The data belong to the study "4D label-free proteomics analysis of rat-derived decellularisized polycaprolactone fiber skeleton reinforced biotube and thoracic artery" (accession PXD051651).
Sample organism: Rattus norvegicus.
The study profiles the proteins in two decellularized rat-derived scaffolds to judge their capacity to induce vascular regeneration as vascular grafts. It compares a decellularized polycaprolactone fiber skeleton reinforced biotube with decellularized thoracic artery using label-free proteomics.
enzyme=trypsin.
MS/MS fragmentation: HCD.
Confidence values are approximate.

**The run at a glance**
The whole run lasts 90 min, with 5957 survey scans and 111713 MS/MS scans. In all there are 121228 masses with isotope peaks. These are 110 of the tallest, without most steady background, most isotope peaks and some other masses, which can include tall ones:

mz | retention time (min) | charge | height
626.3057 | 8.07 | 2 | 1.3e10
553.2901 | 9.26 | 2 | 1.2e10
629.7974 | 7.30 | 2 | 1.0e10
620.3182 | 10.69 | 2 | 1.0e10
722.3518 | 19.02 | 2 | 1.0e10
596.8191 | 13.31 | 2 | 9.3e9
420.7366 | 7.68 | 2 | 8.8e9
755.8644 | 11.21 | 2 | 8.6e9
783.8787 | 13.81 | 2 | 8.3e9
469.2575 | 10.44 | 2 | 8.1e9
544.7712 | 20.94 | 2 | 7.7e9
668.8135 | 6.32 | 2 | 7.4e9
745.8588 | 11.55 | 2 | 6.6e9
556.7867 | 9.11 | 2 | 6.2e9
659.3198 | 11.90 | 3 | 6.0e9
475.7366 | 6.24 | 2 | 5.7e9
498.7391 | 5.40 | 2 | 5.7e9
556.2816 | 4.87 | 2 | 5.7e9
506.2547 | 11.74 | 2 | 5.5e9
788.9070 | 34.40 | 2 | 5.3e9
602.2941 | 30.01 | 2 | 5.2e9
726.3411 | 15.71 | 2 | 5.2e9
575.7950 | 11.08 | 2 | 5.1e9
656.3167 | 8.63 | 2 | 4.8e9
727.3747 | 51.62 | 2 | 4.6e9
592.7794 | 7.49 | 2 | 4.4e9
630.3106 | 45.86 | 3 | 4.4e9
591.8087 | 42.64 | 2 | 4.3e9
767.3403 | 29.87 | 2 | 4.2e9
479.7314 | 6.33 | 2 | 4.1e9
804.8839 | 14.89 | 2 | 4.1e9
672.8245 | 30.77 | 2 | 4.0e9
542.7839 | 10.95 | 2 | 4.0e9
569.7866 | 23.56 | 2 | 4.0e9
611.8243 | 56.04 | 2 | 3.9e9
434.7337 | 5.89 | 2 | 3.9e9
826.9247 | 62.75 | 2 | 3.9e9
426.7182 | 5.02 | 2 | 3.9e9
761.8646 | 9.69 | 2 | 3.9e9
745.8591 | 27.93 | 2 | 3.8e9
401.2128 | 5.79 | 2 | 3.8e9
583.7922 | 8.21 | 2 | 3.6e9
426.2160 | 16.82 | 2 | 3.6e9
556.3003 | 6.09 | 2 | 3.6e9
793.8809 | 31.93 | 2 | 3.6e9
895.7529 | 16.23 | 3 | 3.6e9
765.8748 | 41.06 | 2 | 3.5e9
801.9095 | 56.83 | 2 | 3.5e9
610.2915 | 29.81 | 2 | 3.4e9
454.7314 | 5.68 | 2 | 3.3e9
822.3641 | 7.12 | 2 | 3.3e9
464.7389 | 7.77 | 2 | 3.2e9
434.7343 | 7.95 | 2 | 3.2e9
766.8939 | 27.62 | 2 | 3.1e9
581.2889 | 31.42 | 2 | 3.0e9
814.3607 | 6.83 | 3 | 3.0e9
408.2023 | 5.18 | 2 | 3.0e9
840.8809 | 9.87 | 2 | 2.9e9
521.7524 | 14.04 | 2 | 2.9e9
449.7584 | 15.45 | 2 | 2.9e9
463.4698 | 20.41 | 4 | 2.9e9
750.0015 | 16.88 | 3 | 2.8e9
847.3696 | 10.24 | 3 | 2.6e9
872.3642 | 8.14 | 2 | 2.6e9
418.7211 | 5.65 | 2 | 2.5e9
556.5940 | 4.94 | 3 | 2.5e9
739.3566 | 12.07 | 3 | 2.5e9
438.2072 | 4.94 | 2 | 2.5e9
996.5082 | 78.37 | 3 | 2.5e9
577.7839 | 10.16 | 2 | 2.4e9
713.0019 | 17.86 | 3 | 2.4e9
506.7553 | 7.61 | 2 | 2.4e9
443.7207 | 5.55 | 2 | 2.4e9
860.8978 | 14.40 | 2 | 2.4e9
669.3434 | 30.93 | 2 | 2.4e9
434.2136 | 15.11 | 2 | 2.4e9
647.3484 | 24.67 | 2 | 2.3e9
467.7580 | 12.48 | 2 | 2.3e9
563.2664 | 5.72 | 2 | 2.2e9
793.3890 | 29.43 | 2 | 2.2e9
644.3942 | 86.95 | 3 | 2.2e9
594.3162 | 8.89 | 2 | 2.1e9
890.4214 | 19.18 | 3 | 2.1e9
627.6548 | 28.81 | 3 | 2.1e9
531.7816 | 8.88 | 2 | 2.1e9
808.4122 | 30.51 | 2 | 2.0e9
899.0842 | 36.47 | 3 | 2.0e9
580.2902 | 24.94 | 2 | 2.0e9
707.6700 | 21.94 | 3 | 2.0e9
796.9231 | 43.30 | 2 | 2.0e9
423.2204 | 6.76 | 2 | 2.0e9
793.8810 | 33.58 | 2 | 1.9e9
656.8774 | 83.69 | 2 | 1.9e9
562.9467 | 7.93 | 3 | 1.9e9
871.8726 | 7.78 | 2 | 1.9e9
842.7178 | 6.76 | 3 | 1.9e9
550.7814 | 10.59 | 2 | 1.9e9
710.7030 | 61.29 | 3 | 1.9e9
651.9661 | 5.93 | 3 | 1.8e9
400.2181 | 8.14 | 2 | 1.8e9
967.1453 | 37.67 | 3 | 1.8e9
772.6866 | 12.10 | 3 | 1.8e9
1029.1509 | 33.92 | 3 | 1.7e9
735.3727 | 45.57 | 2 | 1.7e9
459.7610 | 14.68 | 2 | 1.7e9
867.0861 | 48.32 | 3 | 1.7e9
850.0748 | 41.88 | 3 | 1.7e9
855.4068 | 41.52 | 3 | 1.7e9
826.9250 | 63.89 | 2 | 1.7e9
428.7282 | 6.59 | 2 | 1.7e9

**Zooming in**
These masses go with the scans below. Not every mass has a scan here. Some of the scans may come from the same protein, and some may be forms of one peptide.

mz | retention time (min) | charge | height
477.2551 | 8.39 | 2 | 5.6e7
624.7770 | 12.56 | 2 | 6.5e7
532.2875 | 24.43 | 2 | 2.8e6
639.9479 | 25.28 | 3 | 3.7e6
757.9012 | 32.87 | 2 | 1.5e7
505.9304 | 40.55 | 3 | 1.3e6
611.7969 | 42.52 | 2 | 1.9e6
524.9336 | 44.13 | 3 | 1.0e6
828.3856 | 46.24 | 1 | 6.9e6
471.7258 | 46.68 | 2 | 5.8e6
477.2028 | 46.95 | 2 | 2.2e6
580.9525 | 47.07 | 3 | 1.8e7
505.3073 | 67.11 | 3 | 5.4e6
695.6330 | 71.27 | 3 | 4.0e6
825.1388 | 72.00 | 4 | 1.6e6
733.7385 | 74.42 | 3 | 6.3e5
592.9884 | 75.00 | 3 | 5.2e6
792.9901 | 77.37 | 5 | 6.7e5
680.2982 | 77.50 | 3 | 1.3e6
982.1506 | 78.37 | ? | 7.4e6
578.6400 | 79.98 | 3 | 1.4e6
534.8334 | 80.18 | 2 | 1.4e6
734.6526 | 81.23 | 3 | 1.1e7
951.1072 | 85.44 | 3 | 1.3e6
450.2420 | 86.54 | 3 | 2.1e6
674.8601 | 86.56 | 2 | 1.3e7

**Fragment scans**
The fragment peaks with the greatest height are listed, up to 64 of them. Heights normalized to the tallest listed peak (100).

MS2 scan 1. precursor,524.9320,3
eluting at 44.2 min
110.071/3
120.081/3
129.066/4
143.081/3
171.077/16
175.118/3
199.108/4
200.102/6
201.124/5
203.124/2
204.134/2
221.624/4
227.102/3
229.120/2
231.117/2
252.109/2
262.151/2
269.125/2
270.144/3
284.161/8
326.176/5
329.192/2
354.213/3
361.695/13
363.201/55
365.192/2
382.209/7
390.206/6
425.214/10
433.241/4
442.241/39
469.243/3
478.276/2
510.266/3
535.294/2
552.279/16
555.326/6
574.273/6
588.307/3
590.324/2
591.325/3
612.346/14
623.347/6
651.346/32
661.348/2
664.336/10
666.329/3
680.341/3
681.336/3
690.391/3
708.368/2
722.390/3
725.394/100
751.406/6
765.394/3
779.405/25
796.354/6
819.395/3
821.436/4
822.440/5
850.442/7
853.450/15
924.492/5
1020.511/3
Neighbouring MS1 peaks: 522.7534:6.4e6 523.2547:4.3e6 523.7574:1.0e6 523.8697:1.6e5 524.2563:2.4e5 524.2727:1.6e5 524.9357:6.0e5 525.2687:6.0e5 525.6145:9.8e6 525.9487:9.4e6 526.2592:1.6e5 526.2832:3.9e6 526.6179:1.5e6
Possible sequences:
1. HNLLGEIDQQYSR | probable
Source protein: Signal transducer and activator of transcription 3 (Stat3, P52631)
Ion assignments:
110.071 → H immonium
175.118 → y1
252.109 → b2
262.151 → y2
365.192 → b3
425.214 → y3
478.276 → b4
535.294 → b5
664.336 → b6
681.336 → y5
796.354 → y6
1020.511 → b9

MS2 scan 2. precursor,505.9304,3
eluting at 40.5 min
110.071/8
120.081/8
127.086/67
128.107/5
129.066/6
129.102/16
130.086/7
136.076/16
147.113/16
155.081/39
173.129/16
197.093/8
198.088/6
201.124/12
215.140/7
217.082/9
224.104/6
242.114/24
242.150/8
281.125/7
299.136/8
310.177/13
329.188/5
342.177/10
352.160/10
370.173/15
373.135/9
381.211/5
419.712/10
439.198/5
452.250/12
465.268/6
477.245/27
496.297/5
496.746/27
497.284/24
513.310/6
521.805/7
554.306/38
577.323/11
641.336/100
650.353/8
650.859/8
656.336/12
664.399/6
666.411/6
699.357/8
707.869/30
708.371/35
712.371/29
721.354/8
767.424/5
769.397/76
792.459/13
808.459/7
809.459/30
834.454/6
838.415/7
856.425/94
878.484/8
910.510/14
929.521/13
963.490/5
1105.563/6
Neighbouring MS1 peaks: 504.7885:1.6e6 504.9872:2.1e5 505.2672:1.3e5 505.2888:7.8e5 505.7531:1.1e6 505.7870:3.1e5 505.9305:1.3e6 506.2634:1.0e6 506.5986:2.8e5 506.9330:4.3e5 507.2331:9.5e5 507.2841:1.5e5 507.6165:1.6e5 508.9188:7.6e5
Possible sequences:
1. TN(deam)EQIHQLVAAYK | secure
Source protein: Annexin A6 (Anxa6, P48037)
Ion assignments:
110.071 → H immonium
129.102 → y1-18
130.086 → y1-17
136.076 → Y immonium
147.113 → y1
217.082 → b2
310.177 → y2
381.211 → y3
452.250 → y4
465.268 → y8^2
521.805 → y9^2
577.323 → y10-17^2
650.353 → y11^2
650.859 → y11^2 13C
664.399 → y6
699.357 → y12-17^2
707.869 → y12^2
708.371 → y12^2 13C
792.459 → y7
929.521 → y8

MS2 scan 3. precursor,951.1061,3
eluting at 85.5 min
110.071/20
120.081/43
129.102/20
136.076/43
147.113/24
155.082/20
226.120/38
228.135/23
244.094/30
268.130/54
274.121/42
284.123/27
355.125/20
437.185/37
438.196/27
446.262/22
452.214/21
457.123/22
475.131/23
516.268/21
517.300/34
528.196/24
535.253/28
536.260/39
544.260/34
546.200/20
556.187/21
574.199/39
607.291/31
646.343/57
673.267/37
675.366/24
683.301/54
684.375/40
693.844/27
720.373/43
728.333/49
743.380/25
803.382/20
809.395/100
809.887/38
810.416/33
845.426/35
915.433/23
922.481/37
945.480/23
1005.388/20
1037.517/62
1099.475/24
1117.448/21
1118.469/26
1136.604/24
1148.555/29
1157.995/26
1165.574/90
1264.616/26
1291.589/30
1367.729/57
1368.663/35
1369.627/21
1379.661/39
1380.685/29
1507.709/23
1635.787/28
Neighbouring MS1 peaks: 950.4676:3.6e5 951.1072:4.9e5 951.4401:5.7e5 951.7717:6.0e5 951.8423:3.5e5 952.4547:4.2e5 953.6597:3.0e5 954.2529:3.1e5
Possible sequences:
1. EN(deam)DDVVSEDLVQQDVQDLYEAGELK | probable
Source protein: Annexin A6 (Anxa6, P48037)
Ion assignments:
129.102 → y1-18
136.076 → Y immonium
147.113 → y1
446.262 → y4
457.123 → b4-18
475.131 → b4
517.300 → y5
546.200 → a5
556.187 → b5-18
574.199 → b5
646.343 → y6
673.267 → b6
809.395 → y7
809.887 → y14-17^2
922.481 → y8
1037.517 → y9
1117.448 → b10
1148.555 → y10-17
1165.574 → y10
1379.661 → y12
1507.709 → y13
1635.787 → y14

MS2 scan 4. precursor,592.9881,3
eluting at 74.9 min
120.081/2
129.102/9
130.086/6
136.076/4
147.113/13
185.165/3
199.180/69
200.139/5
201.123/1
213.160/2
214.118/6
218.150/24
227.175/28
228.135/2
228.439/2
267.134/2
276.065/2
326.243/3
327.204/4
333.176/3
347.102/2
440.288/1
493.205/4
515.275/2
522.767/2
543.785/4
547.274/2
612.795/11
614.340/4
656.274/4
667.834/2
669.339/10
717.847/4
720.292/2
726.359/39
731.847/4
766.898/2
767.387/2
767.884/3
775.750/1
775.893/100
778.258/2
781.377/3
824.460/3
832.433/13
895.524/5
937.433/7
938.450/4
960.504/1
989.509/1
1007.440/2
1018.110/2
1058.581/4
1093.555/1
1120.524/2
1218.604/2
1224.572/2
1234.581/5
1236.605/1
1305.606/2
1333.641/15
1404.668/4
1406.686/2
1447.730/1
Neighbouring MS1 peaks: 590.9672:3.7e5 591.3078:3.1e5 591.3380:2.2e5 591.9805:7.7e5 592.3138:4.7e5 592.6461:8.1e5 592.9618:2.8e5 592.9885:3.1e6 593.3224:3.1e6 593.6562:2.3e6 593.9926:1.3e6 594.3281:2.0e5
Possible sequences:
1. LIVNLMRPLAYC(cam)DAK | secure
Source protein: Annexin A6 (Anxa6, P48037)
Ion assignments:
129.102 → y1-18
130.086 → y1-17
136.076 → Y immonium
147.113 → y1
185.165 → internal IV-28
199.180 → a2
200.139 → y2-18
201.123 → y2-17
213.160 → internal IV
214.118 → internal VN
218.150 → y2
227.175 → b2
228.135 → internal NL
276.065 → internal C(cam)D
326.243 → b3
327.204 → internal IVN
333.176 → y3
347.102 → internal C(cam)DA
440.288 → b4
493.205 → y4
515.275 → internal NLMR
547.274 → y9^2
612.795 → y10^2
656.274 → y5
669.339 → y11^2
717.847 → y12-17^2
726.359 → y12^2
766.898 → y13-18^2
767.387 → y13-17^2
767.884 → y13-17^2 13C
775.893 → y13^2
832.433 → y14^2
937.433 → y8
1093.555 → y9
1224.572 → y10

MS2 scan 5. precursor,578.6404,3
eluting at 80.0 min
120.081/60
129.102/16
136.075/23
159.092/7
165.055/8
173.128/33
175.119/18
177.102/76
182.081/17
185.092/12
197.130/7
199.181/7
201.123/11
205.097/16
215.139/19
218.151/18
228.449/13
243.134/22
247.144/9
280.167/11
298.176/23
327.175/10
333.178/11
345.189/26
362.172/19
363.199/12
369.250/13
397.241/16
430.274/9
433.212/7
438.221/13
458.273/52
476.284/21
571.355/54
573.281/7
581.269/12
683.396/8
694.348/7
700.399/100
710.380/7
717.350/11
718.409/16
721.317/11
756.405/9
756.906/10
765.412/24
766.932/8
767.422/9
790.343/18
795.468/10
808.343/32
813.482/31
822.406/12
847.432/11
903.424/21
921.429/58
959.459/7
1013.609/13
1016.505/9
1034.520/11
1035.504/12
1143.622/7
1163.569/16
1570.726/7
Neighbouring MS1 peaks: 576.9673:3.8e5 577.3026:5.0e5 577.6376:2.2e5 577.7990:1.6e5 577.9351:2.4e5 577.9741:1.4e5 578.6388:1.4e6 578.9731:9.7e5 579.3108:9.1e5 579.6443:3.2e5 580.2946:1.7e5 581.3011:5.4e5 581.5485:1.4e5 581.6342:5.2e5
Possible sequences: no peptide assigned

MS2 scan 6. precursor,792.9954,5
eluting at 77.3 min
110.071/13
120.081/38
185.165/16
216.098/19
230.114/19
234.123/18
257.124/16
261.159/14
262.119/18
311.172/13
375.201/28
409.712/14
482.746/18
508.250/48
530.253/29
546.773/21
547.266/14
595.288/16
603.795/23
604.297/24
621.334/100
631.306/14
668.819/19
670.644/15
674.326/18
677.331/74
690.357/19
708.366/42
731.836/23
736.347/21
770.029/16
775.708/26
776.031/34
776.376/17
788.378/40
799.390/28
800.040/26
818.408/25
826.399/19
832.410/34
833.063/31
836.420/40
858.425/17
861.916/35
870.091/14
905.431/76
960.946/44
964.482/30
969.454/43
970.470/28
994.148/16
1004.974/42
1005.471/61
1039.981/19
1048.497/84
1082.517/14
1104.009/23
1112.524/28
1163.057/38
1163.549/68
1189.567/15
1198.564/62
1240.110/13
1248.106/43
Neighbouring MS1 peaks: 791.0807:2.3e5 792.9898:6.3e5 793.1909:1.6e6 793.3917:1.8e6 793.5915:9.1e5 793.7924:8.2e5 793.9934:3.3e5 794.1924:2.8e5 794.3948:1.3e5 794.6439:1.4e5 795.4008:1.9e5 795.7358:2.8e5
Possible sequences:
1. HQELLSQQQNFIVATQSAQSFLDQHSHNLTPEER | probable
Source protein: Microtubule-actin cross-linking factor 1 (Macf1, D3ZHV2)
Ion assignments:
110.071 → H immonium
120.081 → F immonium
216.098 → internal SQ
230.114 → internal TQ
234.123 → internal NF-28
257.124 → internal QQ
261.159 → internal FI
262.119 → internal NF
311.172 → b5^2
375.201 → internal NFI
409.712 → b7-18^2
482.746 → b8^2
508.250 → b4
530.253 → y4
546.773 → b9^2
595.288 → b10-17^2
603.795 → b10^2
604.297 → b5-17
621.334 → b5
631.306 → y5
668.819 → b11-17^2
674.326 → y11^2
677.331 → b11^2
690.357 → b6-18
708.366 → b6
731.836 → y12^2
775.708 → y20^3
788.378 → y13^2
799.390 → y21^3
818.408 → b7-18
832.410 → y22^3
836.420 → b7
858.425 → y7
861.916 → y14^2
870.091 → y23^3
905.431 → y15^2
960.946 → y16-17^2
964.482 → b8
969.454 → y16^2
1004.974 → y17^2
1005.471 → y17^2 13C
1039.981 → y18-17^2
1048.497 → y18^2
1082.517 → y9
1104.009 → y19-17^2
1112.524 → y19^2
1163.057 → y20^2
1163.549 → y20^2 13C
1189.567 → b10-17
1198.564 → y21^2
1248.106 → y22^2

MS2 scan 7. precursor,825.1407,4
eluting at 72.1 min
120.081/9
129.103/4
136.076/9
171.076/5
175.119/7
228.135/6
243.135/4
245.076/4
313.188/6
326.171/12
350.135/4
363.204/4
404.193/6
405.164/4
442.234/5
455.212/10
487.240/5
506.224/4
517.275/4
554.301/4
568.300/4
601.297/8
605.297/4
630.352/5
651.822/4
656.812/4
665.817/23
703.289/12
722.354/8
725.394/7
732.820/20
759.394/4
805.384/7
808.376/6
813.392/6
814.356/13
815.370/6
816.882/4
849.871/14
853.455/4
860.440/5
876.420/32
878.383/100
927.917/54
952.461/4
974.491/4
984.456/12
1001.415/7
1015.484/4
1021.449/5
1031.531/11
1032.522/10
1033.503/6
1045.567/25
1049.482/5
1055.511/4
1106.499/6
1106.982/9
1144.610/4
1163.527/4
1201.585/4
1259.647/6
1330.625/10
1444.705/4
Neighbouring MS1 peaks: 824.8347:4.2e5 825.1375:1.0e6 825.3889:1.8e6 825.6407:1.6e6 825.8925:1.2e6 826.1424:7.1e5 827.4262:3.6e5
Possible sequences:
1. LGVHDGPEAPLDELVGAYPNYNEEEEERR | probable
Source protein: Protein unc-93 homolog B1 (Unc93b1, A6HYP4)
Ion assignments:
136.076 → Y immonium
175.119 → y1
228.135 → internal VGA
243.135 → internal EL
245.076 → internal DE
326.171 → internal PLD
455.212 → internal PLDE
487.240 → b10^2
568.300 → internal PLDEL
601.297 → b12^2
656.812 → b13-18^2
665.817 → b13^2
722.354 → b14^2
732.820 → y11^2
805.384 → b8
814.356 → y12^2
849.871 → y13^2
876.420 → b9
878.383 → y14^2
927.917 → y15^2
984.456 → y16^2
1106.499 → y18^2
1201.585 → b12
1330.625 → b13

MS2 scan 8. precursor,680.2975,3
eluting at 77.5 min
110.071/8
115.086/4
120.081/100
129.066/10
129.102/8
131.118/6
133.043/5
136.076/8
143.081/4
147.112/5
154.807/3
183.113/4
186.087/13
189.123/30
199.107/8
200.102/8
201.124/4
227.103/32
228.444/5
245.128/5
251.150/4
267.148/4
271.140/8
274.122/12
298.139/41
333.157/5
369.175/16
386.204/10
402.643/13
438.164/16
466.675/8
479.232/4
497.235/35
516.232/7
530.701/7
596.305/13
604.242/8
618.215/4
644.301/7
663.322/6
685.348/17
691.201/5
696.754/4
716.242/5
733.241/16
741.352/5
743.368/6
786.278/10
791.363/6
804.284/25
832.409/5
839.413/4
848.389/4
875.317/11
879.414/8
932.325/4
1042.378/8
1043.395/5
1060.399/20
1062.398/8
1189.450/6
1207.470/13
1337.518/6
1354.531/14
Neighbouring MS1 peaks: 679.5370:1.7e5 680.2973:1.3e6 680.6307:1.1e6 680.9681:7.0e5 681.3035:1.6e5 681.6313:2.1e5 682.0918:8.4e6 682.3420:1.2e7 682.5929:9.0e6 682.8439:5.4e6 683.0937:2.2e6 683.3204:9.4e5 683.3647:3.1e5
Possible sequences:
1. LC(cam)GGDDDAAGQFFPEAAQVA | secure
Source protein: Annexin A6 (Anxa6, P48037)
Ion assignments:
115.086 → internal AA-28
120.081 → F immonium
129.066 → internal AG
133.043 → C(cam) immonium
143.081 → internal AA
186.087 → internal GQ
189.123 → y2
199.107 → internal PE-28
200.102 → internal AQ
227.103 → internal PE
245.128 → internal FP
271.140 → internal AAQ
274.122 → b2
298.139 → internal PEA
333.157 → internal GQF
369.175 → internal PEAA
497.235 → internal PEAAQ
596.305 → internal PEAAQV
618.215 → b6
685.348 → y7
733.241 → b7
786.278 → b8-18
804.284 → b8
832.409 → y8
875.317 → b9
932.325 → b10
1042.378 → b11-18
1060.399 → b11
1189.450 → b12-18
1207.470 → b12
1337.518 → b13-17
1354.531 → b13

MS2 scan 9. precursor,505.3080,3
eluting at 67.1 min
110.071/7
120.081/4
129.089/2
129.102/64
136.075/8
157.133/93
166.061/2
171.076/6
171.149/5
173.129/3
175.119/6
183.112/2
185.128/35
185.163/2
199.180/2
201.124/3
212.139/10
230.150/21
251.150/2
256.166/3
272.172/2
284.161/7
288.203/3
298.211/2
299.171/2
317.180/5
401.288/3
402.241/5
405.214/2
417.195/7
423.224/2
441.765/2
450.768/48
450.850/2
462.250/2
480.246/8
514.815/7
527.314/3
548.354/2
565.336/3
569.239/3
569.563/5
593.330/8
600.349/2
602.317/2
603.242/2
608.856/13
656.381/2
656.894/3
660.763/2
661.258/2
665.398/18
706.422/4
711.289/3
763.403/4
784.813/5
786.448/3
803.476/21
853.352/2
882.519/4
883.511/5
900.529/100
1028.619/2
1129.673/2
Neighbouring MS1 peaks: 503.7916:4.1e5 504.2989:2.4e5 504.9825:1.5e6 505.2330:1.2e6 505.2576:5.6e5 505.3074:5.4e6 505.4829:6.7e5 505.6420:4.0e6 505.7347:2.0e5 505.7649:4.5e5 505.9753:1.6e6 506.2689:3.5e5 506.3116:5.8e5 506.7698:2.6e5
Possible sequences:
1. AILSTKPPGTFLLR | secure
Source protein: Signal transducer and activator of transcription 3 (Stat3, P52631)
Ion assignments:
120.081 → F immonium
157.133 → a2
173.129 → internal LS-28
175.119 → y1
183.112 → internal LS-18
185.128 → b2
201.124 → internal LS
212.139 → internal TK-18
230.150 → internal TK
288.203 → y2
298.211 → b3
299.171 → internal STK-18
317.180 → internal STK
401.288 → y3
402.241 → y7^2
441.765 → y8-18^2
450.768 → y8^2
514.815 → y9^2
548.354 → y4
565.336 → y10^2
608.856 → y11^2
665.398 → y12^2
706.422 → y6
786.448 → y7-17
803.476 → y7
882.519 → y8-18
883.511 → y8-17
900.529 → y8
1028.619 → y9
1129.673 → y10

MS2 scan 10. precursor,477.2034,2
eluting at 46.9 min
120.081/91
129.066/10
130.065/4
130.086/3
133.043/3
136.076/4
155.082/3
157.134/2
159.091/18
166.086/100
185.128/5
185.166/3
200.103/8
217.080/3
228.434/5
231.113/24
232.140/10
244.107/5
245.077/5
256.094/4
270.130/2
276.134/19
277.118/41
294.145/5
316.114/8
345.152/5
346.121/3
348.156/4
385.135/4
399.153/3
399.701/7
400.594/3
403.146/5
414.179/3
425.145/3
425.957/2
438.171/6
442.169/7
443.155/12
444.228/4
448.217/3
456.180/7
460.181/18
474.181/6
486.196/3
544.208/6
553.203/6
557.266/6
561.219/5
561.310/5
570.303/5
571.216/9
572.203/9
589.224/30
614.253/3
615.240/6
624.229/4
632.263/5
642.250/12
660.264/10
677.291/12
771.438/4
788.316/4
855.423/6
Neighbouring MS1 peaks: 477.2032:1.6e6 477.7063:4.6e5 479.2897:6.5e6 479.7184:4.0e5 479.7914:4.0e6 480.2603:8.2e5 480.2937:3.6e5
Possible sequences:
1. WGTDEAQF | secure
Source protein: Annexin A6 (Anxa6, P48037)
Ion assignments:
120.081 → F immonium
159.091 → W immonium
166.086 → y1
200.103 → internal AQ
217.080 → internal TD
244.107 → b2
245.077 → internal DE
276.134 → y2-18
277.118 → y2-17
294.145 → y2
316.114 → internal DEA
345.152 → b3
346.121 → internal TDE
348.156 → y3-17
403.146 → internal GTDE
442.169 → b4-18
460.181 → b4
571.216 → b5-18
589.224 → b5
632.263 → a6
642.250 → b6-18
660.264 → b6
788.316 → b7

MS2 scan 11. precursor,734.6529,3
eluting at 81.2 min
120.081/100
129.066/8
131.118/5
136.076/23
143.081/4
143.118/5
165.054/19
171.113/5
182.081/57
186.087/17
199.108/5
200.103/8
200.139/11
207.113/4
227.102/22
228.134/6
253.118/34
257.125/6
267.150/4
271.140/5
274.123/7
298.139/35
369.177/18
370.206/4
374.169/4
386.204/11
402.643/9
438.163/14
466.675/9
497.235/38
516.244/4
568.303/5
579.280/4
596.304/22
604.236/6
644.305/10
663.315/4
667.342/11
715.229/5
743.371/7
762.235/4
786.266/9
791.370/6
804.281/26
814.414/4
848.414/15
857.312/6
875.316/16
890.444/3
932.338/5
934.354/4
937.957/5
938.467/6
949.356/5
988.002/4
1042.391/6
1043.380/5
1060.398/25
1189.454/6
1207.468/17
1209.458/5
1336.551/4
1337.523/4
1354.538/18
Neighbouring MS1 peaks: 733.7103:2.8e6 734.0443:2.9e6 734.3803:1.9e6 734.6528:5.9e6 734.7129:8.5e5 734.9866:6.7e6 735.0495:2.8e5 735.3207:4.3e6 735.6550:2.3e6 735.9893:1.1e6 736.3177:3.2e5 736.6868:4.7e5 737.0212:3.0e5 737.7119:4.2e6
Relative to scan 8, the neutral mass is about 163.07 Da heavier. The peaks in common include scan 8's b2, b8, b9, b10, b11, b12 and b13. Shifted by that mass: that scan's y7 to 848.414 (y8 here).
Possible sequences:
1. LC(cam)GGDDDAAGQFFPEAAQVAY | probable
Source protein: Annexin A6 (Anxa6, P48037)
Ion assignments:
120.081 → F immonium
129.066 → internal AG
136.076 → Y immonium
143.081 → internal AA
143.118 → internal VA-28
171.113 → internal VA
182.081 → y1
186.087 → internal GQ
199.108 → internal PE-28
200.103 → internal AQ
200.139 → internal QV-28
227.102 → internal PE
228.134 → internal QV
253.118 → y2
257.125 → internal AGQ
271.140 → internal AAQ
274.123 → b2
298.139 → internal PEA
369.177 → internal PEAA
370.206 → internal AAQV
374.169 → internal FPE
497.235 → internal PEAAQ
596.304 → internal PEAAQV
715.229 → b7-18
786.266 → b8-18
804.281 → b8
848.414 → y8
857.312 → b9-18
875.316 → b9
932.338 → b10
1042.391 → b11-18
1043.380 → b11-17
1060.398 → b11
1189.454 → b12-18
1207.468 → b12
1354.538 → b13

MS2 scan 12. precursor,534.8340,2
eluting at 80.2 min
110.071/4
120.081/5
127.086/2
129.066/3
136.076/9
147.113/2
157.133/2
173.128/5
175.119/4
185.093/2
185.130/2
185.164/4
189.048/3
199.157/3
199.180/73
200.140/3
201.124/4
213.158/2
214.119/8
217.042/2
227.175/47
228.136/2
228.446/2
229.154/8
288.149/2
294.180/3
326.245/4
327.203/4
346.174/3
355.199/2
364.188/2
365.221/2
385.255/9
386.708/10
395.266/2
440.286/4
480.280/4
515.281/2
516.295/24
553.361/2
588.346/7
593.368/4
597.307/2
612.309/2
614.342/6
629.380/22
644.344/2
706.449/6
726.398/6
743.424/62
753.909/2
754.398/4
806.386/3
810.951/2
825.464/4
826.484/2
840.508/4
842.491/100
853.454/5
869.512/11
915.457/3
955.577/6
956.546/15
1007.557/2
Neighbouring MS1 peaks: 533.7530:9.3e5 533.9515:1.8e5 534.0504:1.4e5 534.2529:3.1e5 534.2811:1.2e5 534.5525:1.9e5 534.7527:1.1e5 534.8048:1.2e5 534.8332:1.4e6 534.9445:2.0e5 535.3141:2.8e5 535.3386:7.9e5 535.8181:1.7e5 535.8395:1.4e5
Relative to scan 4, the neutral mass is about 708.29 Da lighter. The peaks in common include scan 4's b2, b3 and b4. Shifted by that mass: scan 4's y10 to 516.295 (y4 here).
Possible sequences:
1. LIVNLMRPL | secure
Source protein: Annexin A6 (Anxa6, P48037)
Ion assignments:
185.164 → internal IV-28
199.180 → a2
200.140 → internal NL-28
213.158 → internal IV
214.119 → internal VN
227.175 → b2
228.136 → internal NL
229.154 → y2
288.149 → internal MR
326.245 → b3
327.203 → internal IVN
385.255 → y3
440.286 → b4
516.295 → y4
629.380 → y5
726.398 → y6-17
743.424 → y6
825.464 → y7-17
840.508 → b7
842.491 → y7
955.577 → y8

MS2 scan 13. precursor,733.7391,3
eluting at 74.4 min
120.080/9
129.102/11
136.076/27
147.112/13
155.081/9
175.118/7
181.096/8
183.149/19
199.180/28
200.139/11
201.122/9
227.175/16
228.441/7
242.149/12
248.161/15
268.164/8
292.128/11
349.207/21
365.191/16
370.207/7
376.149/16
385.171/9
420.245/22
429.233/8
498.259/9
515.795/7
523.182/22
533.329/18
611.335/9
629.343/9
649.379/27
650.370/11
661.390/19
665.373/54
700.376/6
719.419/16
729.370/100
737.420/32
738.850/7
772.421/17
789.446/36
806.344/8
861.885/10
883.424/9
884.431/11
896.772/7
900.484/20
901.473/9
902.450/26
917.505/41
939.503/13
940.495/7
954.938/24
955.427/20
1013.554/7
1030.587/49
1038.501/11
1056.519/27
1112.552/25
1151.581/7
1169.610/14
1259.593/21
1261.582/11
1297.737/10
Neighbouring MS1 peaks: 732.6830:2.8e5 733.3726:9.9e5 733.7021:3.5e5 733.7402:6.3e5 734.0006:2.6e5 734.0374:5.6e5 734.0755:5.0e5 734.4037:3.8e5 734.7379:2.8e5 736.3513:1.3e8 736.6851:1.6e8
Possible sequences:
1. LLSDTVASDPGILQQQLATTK | probable
Source protein: Microtubule-actin cross-linking factor 1 (Macf1, D3ZHV2)
Ion assignments:
129.102 → y1-18
147.112 → y1
155.081 → internal PG
199.180 → a2
201.122 → internal LS
227.175 → b2
242.149 → internal LQ
248.161 → y2
268.164 → internal PGI
349.207 → y3
370.207 → internal LQQ
420.245 → y4
429.233 → b4
515.795 → y9^2
533.329 → y5
611.335 → b6-18
629.343 → b6
649.379 → y12^2
661.390 → y6
772.421 → y7-17
789.446 → y7
884.431 → b9-18
900.484 → y8-17
902.450 → b9
917.505 → y8
1013.554 → y9-17
1030.587 → y9
1038.501 → b11-18
1056.519 → b11
1151.581 → b12-18
1169.610 → b12
1297.737 → y12

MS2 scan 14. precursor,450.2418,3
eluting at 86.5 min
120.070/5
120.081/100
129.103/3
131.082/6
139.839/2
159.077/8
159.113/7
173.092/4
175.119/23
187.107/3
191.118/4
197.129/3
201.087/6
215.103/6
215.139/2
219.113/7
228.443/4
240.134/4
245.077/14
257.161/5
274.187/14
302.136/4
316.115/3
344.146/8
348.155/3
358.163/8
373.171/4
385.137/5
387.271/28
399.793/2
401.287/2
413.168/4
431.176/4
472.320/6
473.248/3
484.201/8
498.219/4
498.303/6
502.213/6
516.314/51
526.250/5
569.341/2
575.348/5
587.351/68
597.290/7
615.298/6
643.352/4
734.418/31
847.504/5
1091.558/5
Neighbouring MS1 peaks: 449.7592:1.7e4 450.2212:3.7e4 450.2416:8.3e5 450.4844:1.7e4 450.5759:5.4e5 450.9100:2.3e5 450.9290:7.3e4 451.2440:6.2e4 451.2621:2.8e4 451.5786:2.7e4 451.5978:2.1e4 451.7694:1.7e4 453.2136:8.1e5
Possible sequences:
1. ASVDELFAEIVR | secure
Source protein: Ras-related protein Rap-2b (Rap2b, P61227)
Ion assignments:
120.081 → F immonium
131.082 → a2
159.077 → b2
159.113 → internal SV-28
173.092 → internal AE-28
175.119 → y1
187.107 → internal SV
191.118 → internal FA-28
201.087 → internal AE
215.103 → internal VD
219.113 → internal FA
240.134 → b3-18
245.077 → internal DE
257.161 → y2-17
274.187 → y2
302.136 → internal SVD
344.146 → internal VDE
348.155 → internal FAE
358.163 → internal DEL
373.171 → b4
387.271 → y3
431.176 → internal SVDE
484.201 → b5-18
498.303 → y4-18
502.213 → b5
516.314 → y4
569.341 → y5-18
587.351 → y5
597.290 → b6-18
615.298 → b6
734.418 → y6
847.504 → y7

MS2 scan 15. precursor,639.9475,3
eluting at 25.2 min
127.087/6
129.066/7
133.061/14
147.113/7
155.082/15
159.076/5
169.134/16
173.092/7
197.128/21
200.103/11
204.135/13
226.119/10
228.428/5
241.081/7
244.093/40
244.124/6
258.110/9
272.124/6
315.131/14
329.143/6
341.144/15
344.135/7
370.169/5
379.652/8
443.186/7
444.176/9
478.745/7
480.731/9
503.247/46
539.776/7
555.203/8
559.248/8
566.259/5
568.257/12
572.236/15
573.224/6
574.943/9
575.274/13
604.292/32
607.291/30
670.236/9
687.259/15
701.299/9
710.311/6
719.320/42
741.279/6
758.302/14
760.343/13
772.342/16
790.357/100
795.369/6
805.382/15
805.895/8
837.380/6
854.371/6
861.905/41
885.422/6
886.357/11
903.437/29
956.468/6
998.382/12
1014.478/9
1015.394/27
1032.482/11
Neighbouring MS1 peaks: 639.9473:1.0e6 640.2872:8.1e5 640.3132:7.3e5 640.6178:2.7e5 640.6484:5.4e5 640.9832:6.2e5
Possible sequences:
1. DQAQEDAQEIADTPSGDK | secure
Source protein: a variant or close relative of Annexin A6 (Anxa6, P48037)
Ion assignments:
147.113 → y1
200.103 → internal QA
244.093 → b2
258.110 → internal QE
315.131 → b3
329.143 → internal AQE
443.186 → b4
444.176 → internal AQED
503.247 → y5
555.203 → b5-17
572.236 → b5
604.292 → y6
607.291 → y12-18^2
670.236 → b6-17
687.259 → b6
701.299 → y7-18
719.320 → y7
741.279 → b7-17
758.302 → b7
772.342 → y8-18
790.357 → y8
885.422 → y9-18
886.357 → b8
903.437 → y9
998.382 → b9-17
1014.478 → y10-18
1015.394 → b9
1032.482 → y10

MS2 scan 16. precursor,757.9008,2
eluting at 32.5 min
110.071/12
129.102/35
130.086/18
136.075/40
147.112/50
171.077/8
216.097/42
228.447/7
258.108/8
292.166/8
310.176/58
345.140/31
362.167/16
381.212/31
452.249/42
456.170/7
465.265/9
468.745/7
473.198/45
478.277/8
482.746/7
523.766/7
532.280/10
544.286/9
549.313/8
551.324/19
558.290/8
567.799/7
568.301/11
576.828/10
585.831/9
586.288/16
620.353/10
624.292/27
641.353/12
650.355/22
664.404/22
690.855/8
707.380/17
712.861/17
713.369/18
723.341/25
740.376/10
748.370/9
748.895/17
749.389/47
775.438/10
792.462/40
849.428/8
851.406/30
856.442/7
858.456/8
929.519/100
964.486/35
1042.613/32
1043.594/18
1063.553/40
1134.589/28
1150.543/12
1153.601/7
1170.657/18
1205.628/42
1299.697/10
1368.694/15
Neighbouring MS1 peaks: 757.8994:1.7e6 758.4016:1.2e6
Against scan 2, this peptide measures about 0.98 Da lighter. The peaks in common include that scan's y2, y3, y4, y6, y7, y8, y8^2 and y11^2. Shifted by that mass, divided by the ion's charge: that scan's b2 to 216.097, y12^2 to 707.380.
Possible sequences:
1. TNEQIHQLVAAYK | secure
Source protein: Annexin A6 (Anxa6, P48037)
Ion assignments:
110.071 → H immonium
129.102 → y1-18
130.086 → y1-17
136.075 → Y immonium
147.112 → y1
216.097 → b2
258.108 → internal EQ
292.166 → y2-18
310.176 → y2
345.140 → b3
381.212 → y3
452.249 → y4
456.170 → b4-17
465.265 → y8^2
473.198 → b4
478.277 → internal HQLV
482.746 → b8^2
523.766 → b9-17^2
532.280 → b9^2
551.324 → y5
558.290 → a5
567.799 → b10^2
585.831 → y10^2
586.288 → b5
641.353 → y11-18^2
650.355 → y11^2
664.404 → y6
707.380 → y12^2
723.341 → b6
748.895 → precursor-18^2
749.389 → precursor-17^2
775.438 → y7-17
792.462 → y7
851.406 → b7
929.519 → y8
964.486 → b8
1042.613 → y9
1063.553 → b9
1134.589 → b10
1170.657 → y10
1205.628 → b11
1299.697 → y11
1368.694 → b12

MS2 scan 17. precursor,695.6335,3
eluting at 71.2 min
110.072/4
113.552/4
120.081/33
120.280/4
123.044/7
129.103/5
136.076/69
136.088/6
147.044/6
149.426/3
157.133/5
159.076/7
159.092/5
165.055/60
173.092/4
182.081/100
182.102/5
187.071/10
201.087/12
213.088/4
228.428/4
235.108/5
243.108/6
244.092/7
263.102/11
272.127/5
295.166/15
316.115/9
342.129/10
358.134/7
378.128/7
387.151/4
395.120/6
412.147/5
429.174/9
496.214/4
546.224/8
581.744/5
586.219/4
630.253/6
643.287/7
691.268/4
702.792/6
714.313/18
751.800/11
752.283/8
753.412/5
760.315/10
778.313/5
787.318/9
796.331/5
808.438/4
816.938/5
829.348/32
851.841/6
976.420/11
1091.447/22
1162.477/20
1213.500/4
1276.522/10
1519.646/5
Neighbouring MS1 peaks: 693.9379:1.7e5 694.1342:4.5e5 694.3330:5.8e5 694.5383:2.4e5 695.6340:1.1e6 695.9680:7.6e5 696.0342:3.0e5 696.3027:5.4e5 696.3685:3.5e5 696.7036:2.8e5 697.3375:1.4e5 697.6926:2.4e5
Possible sequences:
1. GSVHDFADFDANQDAEALY | secure
Source protein: Annexin A6 (Anxa6, P48037)
Ion assignments:
110.072 → H immonium
120.081 → F immonium
136.076 → Y immonium
159.076 → internal AD-28
173.092 → internal AE-28
182.081 → y1
187.071 → internal AD
201.087 → internal AE
235.108 → internal DF-28
243.108 → internal NQ
244.092 → internal QD
263.102 → internal DF
295.166 → y2
316.115 → internal DAE
358.134 → internal NQD
378.128 → internal DFD
387.151 → internal DAEA
429.174 → internal DANQ
496.214 → b5
546.224 → b10^2
581.744 → b11^2
630.253 → b12-17^2
643.287 → b6
702.792 → b13^2
714.313 → b7
751.800 → b14-17^2
760.315 → b14^2
787.318 → b15-17^2
829.348 → b8
851.841 → b16-17^2
976.420 → b9
1091.447 → b10
1162.477 → b11
1276.522 → b12

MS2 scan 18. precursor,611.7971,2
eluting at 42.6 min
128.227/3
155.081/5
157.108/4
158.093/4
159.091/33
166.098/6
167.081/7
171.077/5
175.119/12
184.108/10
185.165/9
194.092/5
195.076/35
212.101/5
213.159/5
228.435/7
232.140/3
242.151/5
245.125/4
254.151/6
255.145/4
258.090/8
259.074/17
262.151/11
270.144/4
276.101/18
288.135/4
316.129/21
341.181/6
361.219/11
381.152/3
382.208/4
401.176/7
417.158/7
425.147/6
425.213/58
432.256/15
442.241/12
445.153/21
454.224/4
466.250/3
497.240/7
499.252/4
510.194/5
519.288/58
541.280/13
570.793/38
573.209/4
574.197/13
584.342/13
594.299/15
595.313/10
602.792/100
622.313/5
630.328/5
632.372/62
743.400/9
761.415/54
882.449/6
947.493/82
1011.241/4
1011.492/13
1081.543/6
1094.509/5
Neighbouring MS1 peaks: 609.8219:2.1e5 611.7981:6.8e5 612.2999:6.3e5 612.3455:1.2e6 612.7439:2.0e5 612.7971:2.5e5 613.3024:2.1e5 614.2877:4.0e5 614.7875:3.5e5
Possible sequences:
1. QM(ox)WELSAVSR | secure
Source protein: Annexin A6 (Anxa6, P48037)
Ion assignments:
157.108 → y1-18
158.093 → y1-17
159.091 → W immonium
175.119 → y1
212.101 → b2-64
245.125 → y2-17
258.090 → b2-18
259.074 → b2-17
262.151 → y2
276.101 → b2
288.135 → internal WE-28
316.129 → internal WE
361.219 → y3
432.256 → y4
445.153 → b3-17
519.288 → y5
573.209 → b4-18
574.197 → b4-17
602.792 → precursor-18^2
632.372 → y6
743.400 → y7-18
761.415 → y7
947.493 → y8

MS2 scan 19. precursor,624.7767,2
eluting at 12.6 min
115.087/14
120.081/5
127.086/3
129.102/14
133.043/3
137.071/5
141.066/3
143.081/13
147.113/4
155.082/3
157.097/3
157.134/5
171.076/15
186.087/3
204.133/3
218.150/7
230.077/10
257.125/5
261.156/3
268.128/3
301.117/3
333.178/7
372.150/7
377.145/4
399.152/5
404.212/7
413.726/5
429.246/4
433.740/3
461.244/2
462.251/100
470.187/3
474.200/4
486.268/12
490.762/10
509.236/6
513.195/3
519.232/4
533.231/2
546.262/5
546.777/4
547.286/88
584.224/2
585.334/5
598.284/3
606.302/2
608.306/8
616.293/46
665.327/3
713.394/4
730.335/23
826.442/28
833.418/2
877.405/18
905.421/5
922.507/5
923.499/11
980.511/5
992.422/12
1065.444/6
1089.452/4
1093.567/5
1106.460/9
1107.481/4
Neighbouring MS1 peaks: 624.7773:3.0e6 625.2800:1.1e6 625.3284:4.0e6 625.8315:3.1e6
Possible sequences:
1. AANDFNPDADAK | secure
Source protein: Annexin A6 (Anxa6, P48037)
Ion assignments:
115.087 → a2
120.081 → F immonium
129.102 → y1-18
143.081 → b2
147.113 → y1
218.150 → y2
257.125 → b3
333.178 → y3
372.150 → b4
377.145 → internal NDF
399.152 → internal PDAD
404.212 → y4
470.187 → internal PDADA
474.200 → internal DFNP
519.232 → y5
598.284 → y6-18
616.293 → y6
730.335 → y7
877.405 → y8
992.422 → y9
1089.452 → y10-17
1106.460 → y10

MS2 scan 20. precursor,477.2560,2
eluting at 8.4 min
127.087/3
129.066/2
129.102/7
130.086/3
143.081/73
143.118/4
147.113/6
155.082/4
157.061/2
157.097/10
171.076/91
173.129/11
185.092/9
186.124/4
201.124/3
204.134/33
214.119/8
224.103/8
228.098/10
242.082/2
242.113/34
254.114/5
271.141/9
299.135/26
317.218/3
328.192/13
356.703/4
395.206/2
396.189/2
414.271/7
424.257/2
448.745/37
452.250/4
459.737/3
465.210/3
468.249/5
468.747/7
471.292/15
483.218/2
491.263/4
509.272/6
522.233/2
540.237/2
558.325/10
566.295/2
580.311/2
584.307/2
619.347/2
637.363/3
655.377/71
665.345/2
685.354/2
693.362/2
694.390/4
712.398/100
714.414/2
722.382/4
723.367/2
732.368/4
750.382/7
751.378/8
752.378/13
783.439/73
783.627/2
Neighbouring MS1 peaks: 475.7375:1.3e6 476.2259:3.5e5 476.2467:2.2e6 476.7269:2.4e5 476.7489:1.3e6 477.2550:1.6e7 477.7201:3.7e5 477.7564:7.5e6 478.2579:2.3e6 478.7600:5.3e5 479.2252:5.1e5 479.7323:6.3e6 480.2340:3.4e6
Possible sequences:
1. SISDHPLGK | favoured
Source protein: Regulator of G-protein signaling 8 (Rgs8, A0A0G2K6Y1), if the peptide is right
Ion assignments:
129.102 → y1-18
130.086 → y1-17
147.113 → y1
173.129 → a2
186.124 → y2-18
201.124 → b2
204.134 → y2
317.218 → y3
414.271 → y4
468.249 → precursor-18^2
468.747 → precursor-17^2
522.233 → b5-18
540.237 → b5
722.382 → a7
732.368 → b7-18
750.382 → b7

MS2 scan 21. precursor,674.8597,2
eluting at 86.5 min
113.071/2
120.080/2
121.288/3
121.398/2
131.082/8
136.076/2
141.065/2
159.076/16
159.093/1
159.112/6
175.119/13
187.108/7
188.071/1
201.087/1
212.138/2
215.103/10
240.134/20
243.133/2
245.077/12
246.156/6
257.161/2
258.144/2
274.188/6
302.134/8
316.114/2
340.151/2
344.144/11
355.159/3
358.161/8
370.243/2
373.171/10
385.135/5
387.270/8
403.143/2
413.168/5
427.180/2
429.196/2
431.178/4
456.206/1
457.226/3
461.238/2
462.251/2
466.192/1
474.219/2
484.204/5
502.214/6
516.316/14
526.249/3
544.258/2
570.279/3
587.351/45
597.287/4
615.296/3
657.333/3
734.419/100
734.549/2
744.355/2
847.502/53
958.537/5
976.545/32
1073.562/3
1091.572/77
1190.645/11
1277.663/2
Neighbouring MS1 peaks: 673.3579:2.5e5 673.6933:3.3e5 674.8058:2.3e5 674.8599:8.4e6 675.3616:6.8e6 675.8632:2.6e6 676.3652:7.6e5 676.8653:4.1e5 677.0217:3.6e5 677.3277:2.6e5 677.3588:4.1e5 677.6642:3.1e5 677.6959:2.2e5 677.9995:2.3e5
Same neutral mass as scan 14, at another charge and at about the same time. Shared peaks include scan 14's b6, y1, y2, y3, y4, y5, y6 and y7.
Possible sequences:
1. ASVDELFAEIVR | secure
Source protein: Ras-related protein Rap-2b (Rap2b, P61227)
Ion assignments:
120.080 → F immonium
131.082 → a2
141.065 → b2-18
159.076 → b2
159.112 → internal SV-28
175.119 → y1
187.108 → internal SV
201.087 → internal AE
215.103 → internal VD
240.134 → b3-18
243.133 → internal EL
245.077 → internal DE
257.161 → y2-17
258.144 → b3
274.188 → y2
302.134 → internal SVD
340.151 → internal DEL-18
344.144 → internal VDE
355.159 → b4-18
358.161 → internal DEL
370.243 → y3-17
373.171 → b4
387.270 → y3
431.178 → internal SVDE
457.226 → internal VDEL
461.238 → internal ELFA
474.219 → a5
484.204 → b5-18
502.214 → b5
516.316 → y4
587.351 → y5
597.287 → b6-18
615.296 → b6
734.419 → y6
744.355 → b7-18
847.502 → y7
958.537 → y8-18
976.545 → y8
1073.562 → y9-18
1091.572 → y9
1190.645 → y10
1277.663 → y11

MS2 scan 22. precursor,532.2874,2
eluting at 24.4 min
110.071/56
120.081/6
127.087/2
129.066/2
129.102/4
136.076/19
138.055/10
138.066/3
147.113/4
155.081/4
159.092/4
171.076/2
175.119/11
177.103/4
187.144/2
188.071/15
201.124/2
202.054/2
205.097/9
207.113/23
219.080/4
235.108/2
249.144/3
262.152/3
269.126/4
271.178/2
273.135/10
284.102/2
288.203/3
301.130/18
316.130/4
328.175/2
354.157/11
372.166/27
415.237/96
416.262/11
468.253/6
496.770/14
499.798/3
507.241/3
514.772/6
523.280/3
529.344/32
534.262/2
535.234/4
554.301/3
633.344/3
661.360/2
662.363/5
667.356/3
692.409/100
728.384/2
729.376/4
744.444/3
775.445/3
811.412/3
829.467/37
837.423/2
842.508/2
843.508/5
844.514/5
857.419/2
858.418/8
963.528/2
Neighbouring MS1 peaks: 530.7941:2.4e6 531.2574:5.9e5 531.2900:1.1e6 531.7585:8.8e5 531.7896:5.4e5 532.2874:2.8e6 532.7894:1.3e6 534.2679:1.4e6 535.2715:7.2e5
Possible sequences:
1. AYHYLQLR | secure
Source protein: Cytochrome c oxidase assembly protein COX14 (Cox14, Q5XFV8)
Ion assignments:
110.071 → H immonium
136.076 → Y immonium
175.119 → y1
207.113 → a2
235.108 → b2
271.178 → y2-17
273.135 → internal YH-28
288.203 → y2
301.130 → internal YH
354.157 → b3-18
372.166 → b3
415.237 → y6^2
416.262 → y3
496.770 → y7^2
523.280 → precursor-18^2
529.344 → y4
535.234 → b4
692.409 → y5
829.467 → y6

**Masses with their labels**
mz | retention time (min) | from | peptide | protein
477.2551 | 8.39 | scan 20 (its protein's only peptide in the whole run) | SISDHPLGK (uncertain) | Rgs8, if the peptide is right (rests on one peptide)
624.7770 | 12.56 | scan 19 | AANDFNPDADAK | Anxa6
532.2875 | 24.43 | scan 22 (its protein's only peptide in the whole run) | AYHYLQLR | Cox14 (rests on one peptide)
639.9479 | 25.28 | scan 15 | DQAQEDAQEIADTPSGDK | a variant or close relative of Anxa6
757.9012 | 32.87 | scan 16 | TNEQIHQLVAAYK | Anxa6
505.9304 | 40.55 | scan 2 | TN(deam)EQIHQLVAAYK | Anxa6
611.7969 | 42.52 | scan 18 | QM(ox)WELSAVSR | Anxa6
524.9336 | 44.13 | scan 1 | HNLLGEIDQQYSR | Stat3
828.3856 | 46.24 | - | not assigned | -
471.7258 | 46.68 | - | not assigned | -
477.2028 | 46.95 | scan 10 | WGTDEAQF | Anxa6
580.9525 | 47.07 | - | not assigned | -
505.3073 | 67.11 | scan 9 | AILSTKPPGTFLLR | Stat3
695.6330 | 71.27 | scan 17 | GSVHDFADFDANQDAEALY | Anxa6
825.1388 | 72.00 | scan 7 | LGVHDGPEAPLDELVGAYPNYNEEEEERR | Unc93b1
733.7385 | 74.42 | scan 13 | LLSDTVASDPGILQQQLATTK | Macf1
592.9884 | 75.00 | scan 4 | LIVNLMRPLAYC(cam)DAK | Anxa6
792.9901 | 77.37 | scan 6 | HQELLSQQQNFIVATQSAQSFLDQHSHNLTPEER | Macf1
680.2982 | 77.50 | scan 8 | LC(cam)GGDDDAAGQFFPEAAQVA | Anxa6
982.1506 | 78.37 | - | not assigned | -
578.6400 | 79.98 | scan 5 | not assigned | -
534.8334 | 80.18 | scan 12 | LIVNLMRPL | Anxa6
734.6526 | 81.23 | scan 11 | LC(cam)GGDDDAAGQFFPEAAQVAY | Anxa6
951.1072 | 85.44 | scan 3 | EN(deam)DDVVSEDLVQQDVQDLYEAGELK | Anxa6
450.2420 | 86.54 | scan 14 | ASVDELFAEIVR | Rap2b
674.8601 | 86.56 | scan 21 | ASVDELFAEIVR | Rap2b

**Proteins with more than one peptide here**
- Scans 1 and 9: 2 peptides of Signal transducer and activator of transcription 3 (Stat3, P52631). These scans cover residues 58-70 and 596-609 of its 770 residues.
- Scans 2, 3, 4, 8, 10, 11, 12, 15, 16, 17, 18 and 19: 11 peptides of Annexin A6 (Anxa6, P48037) or of its close relatives.
- Scans 6 and 13: 2 peptides of Microtubule-actin cross-linking factor 1 (Macf1, D3ZHV2). These scans cover residues 1749-1782 and 1958-1978 of its 5430 residues.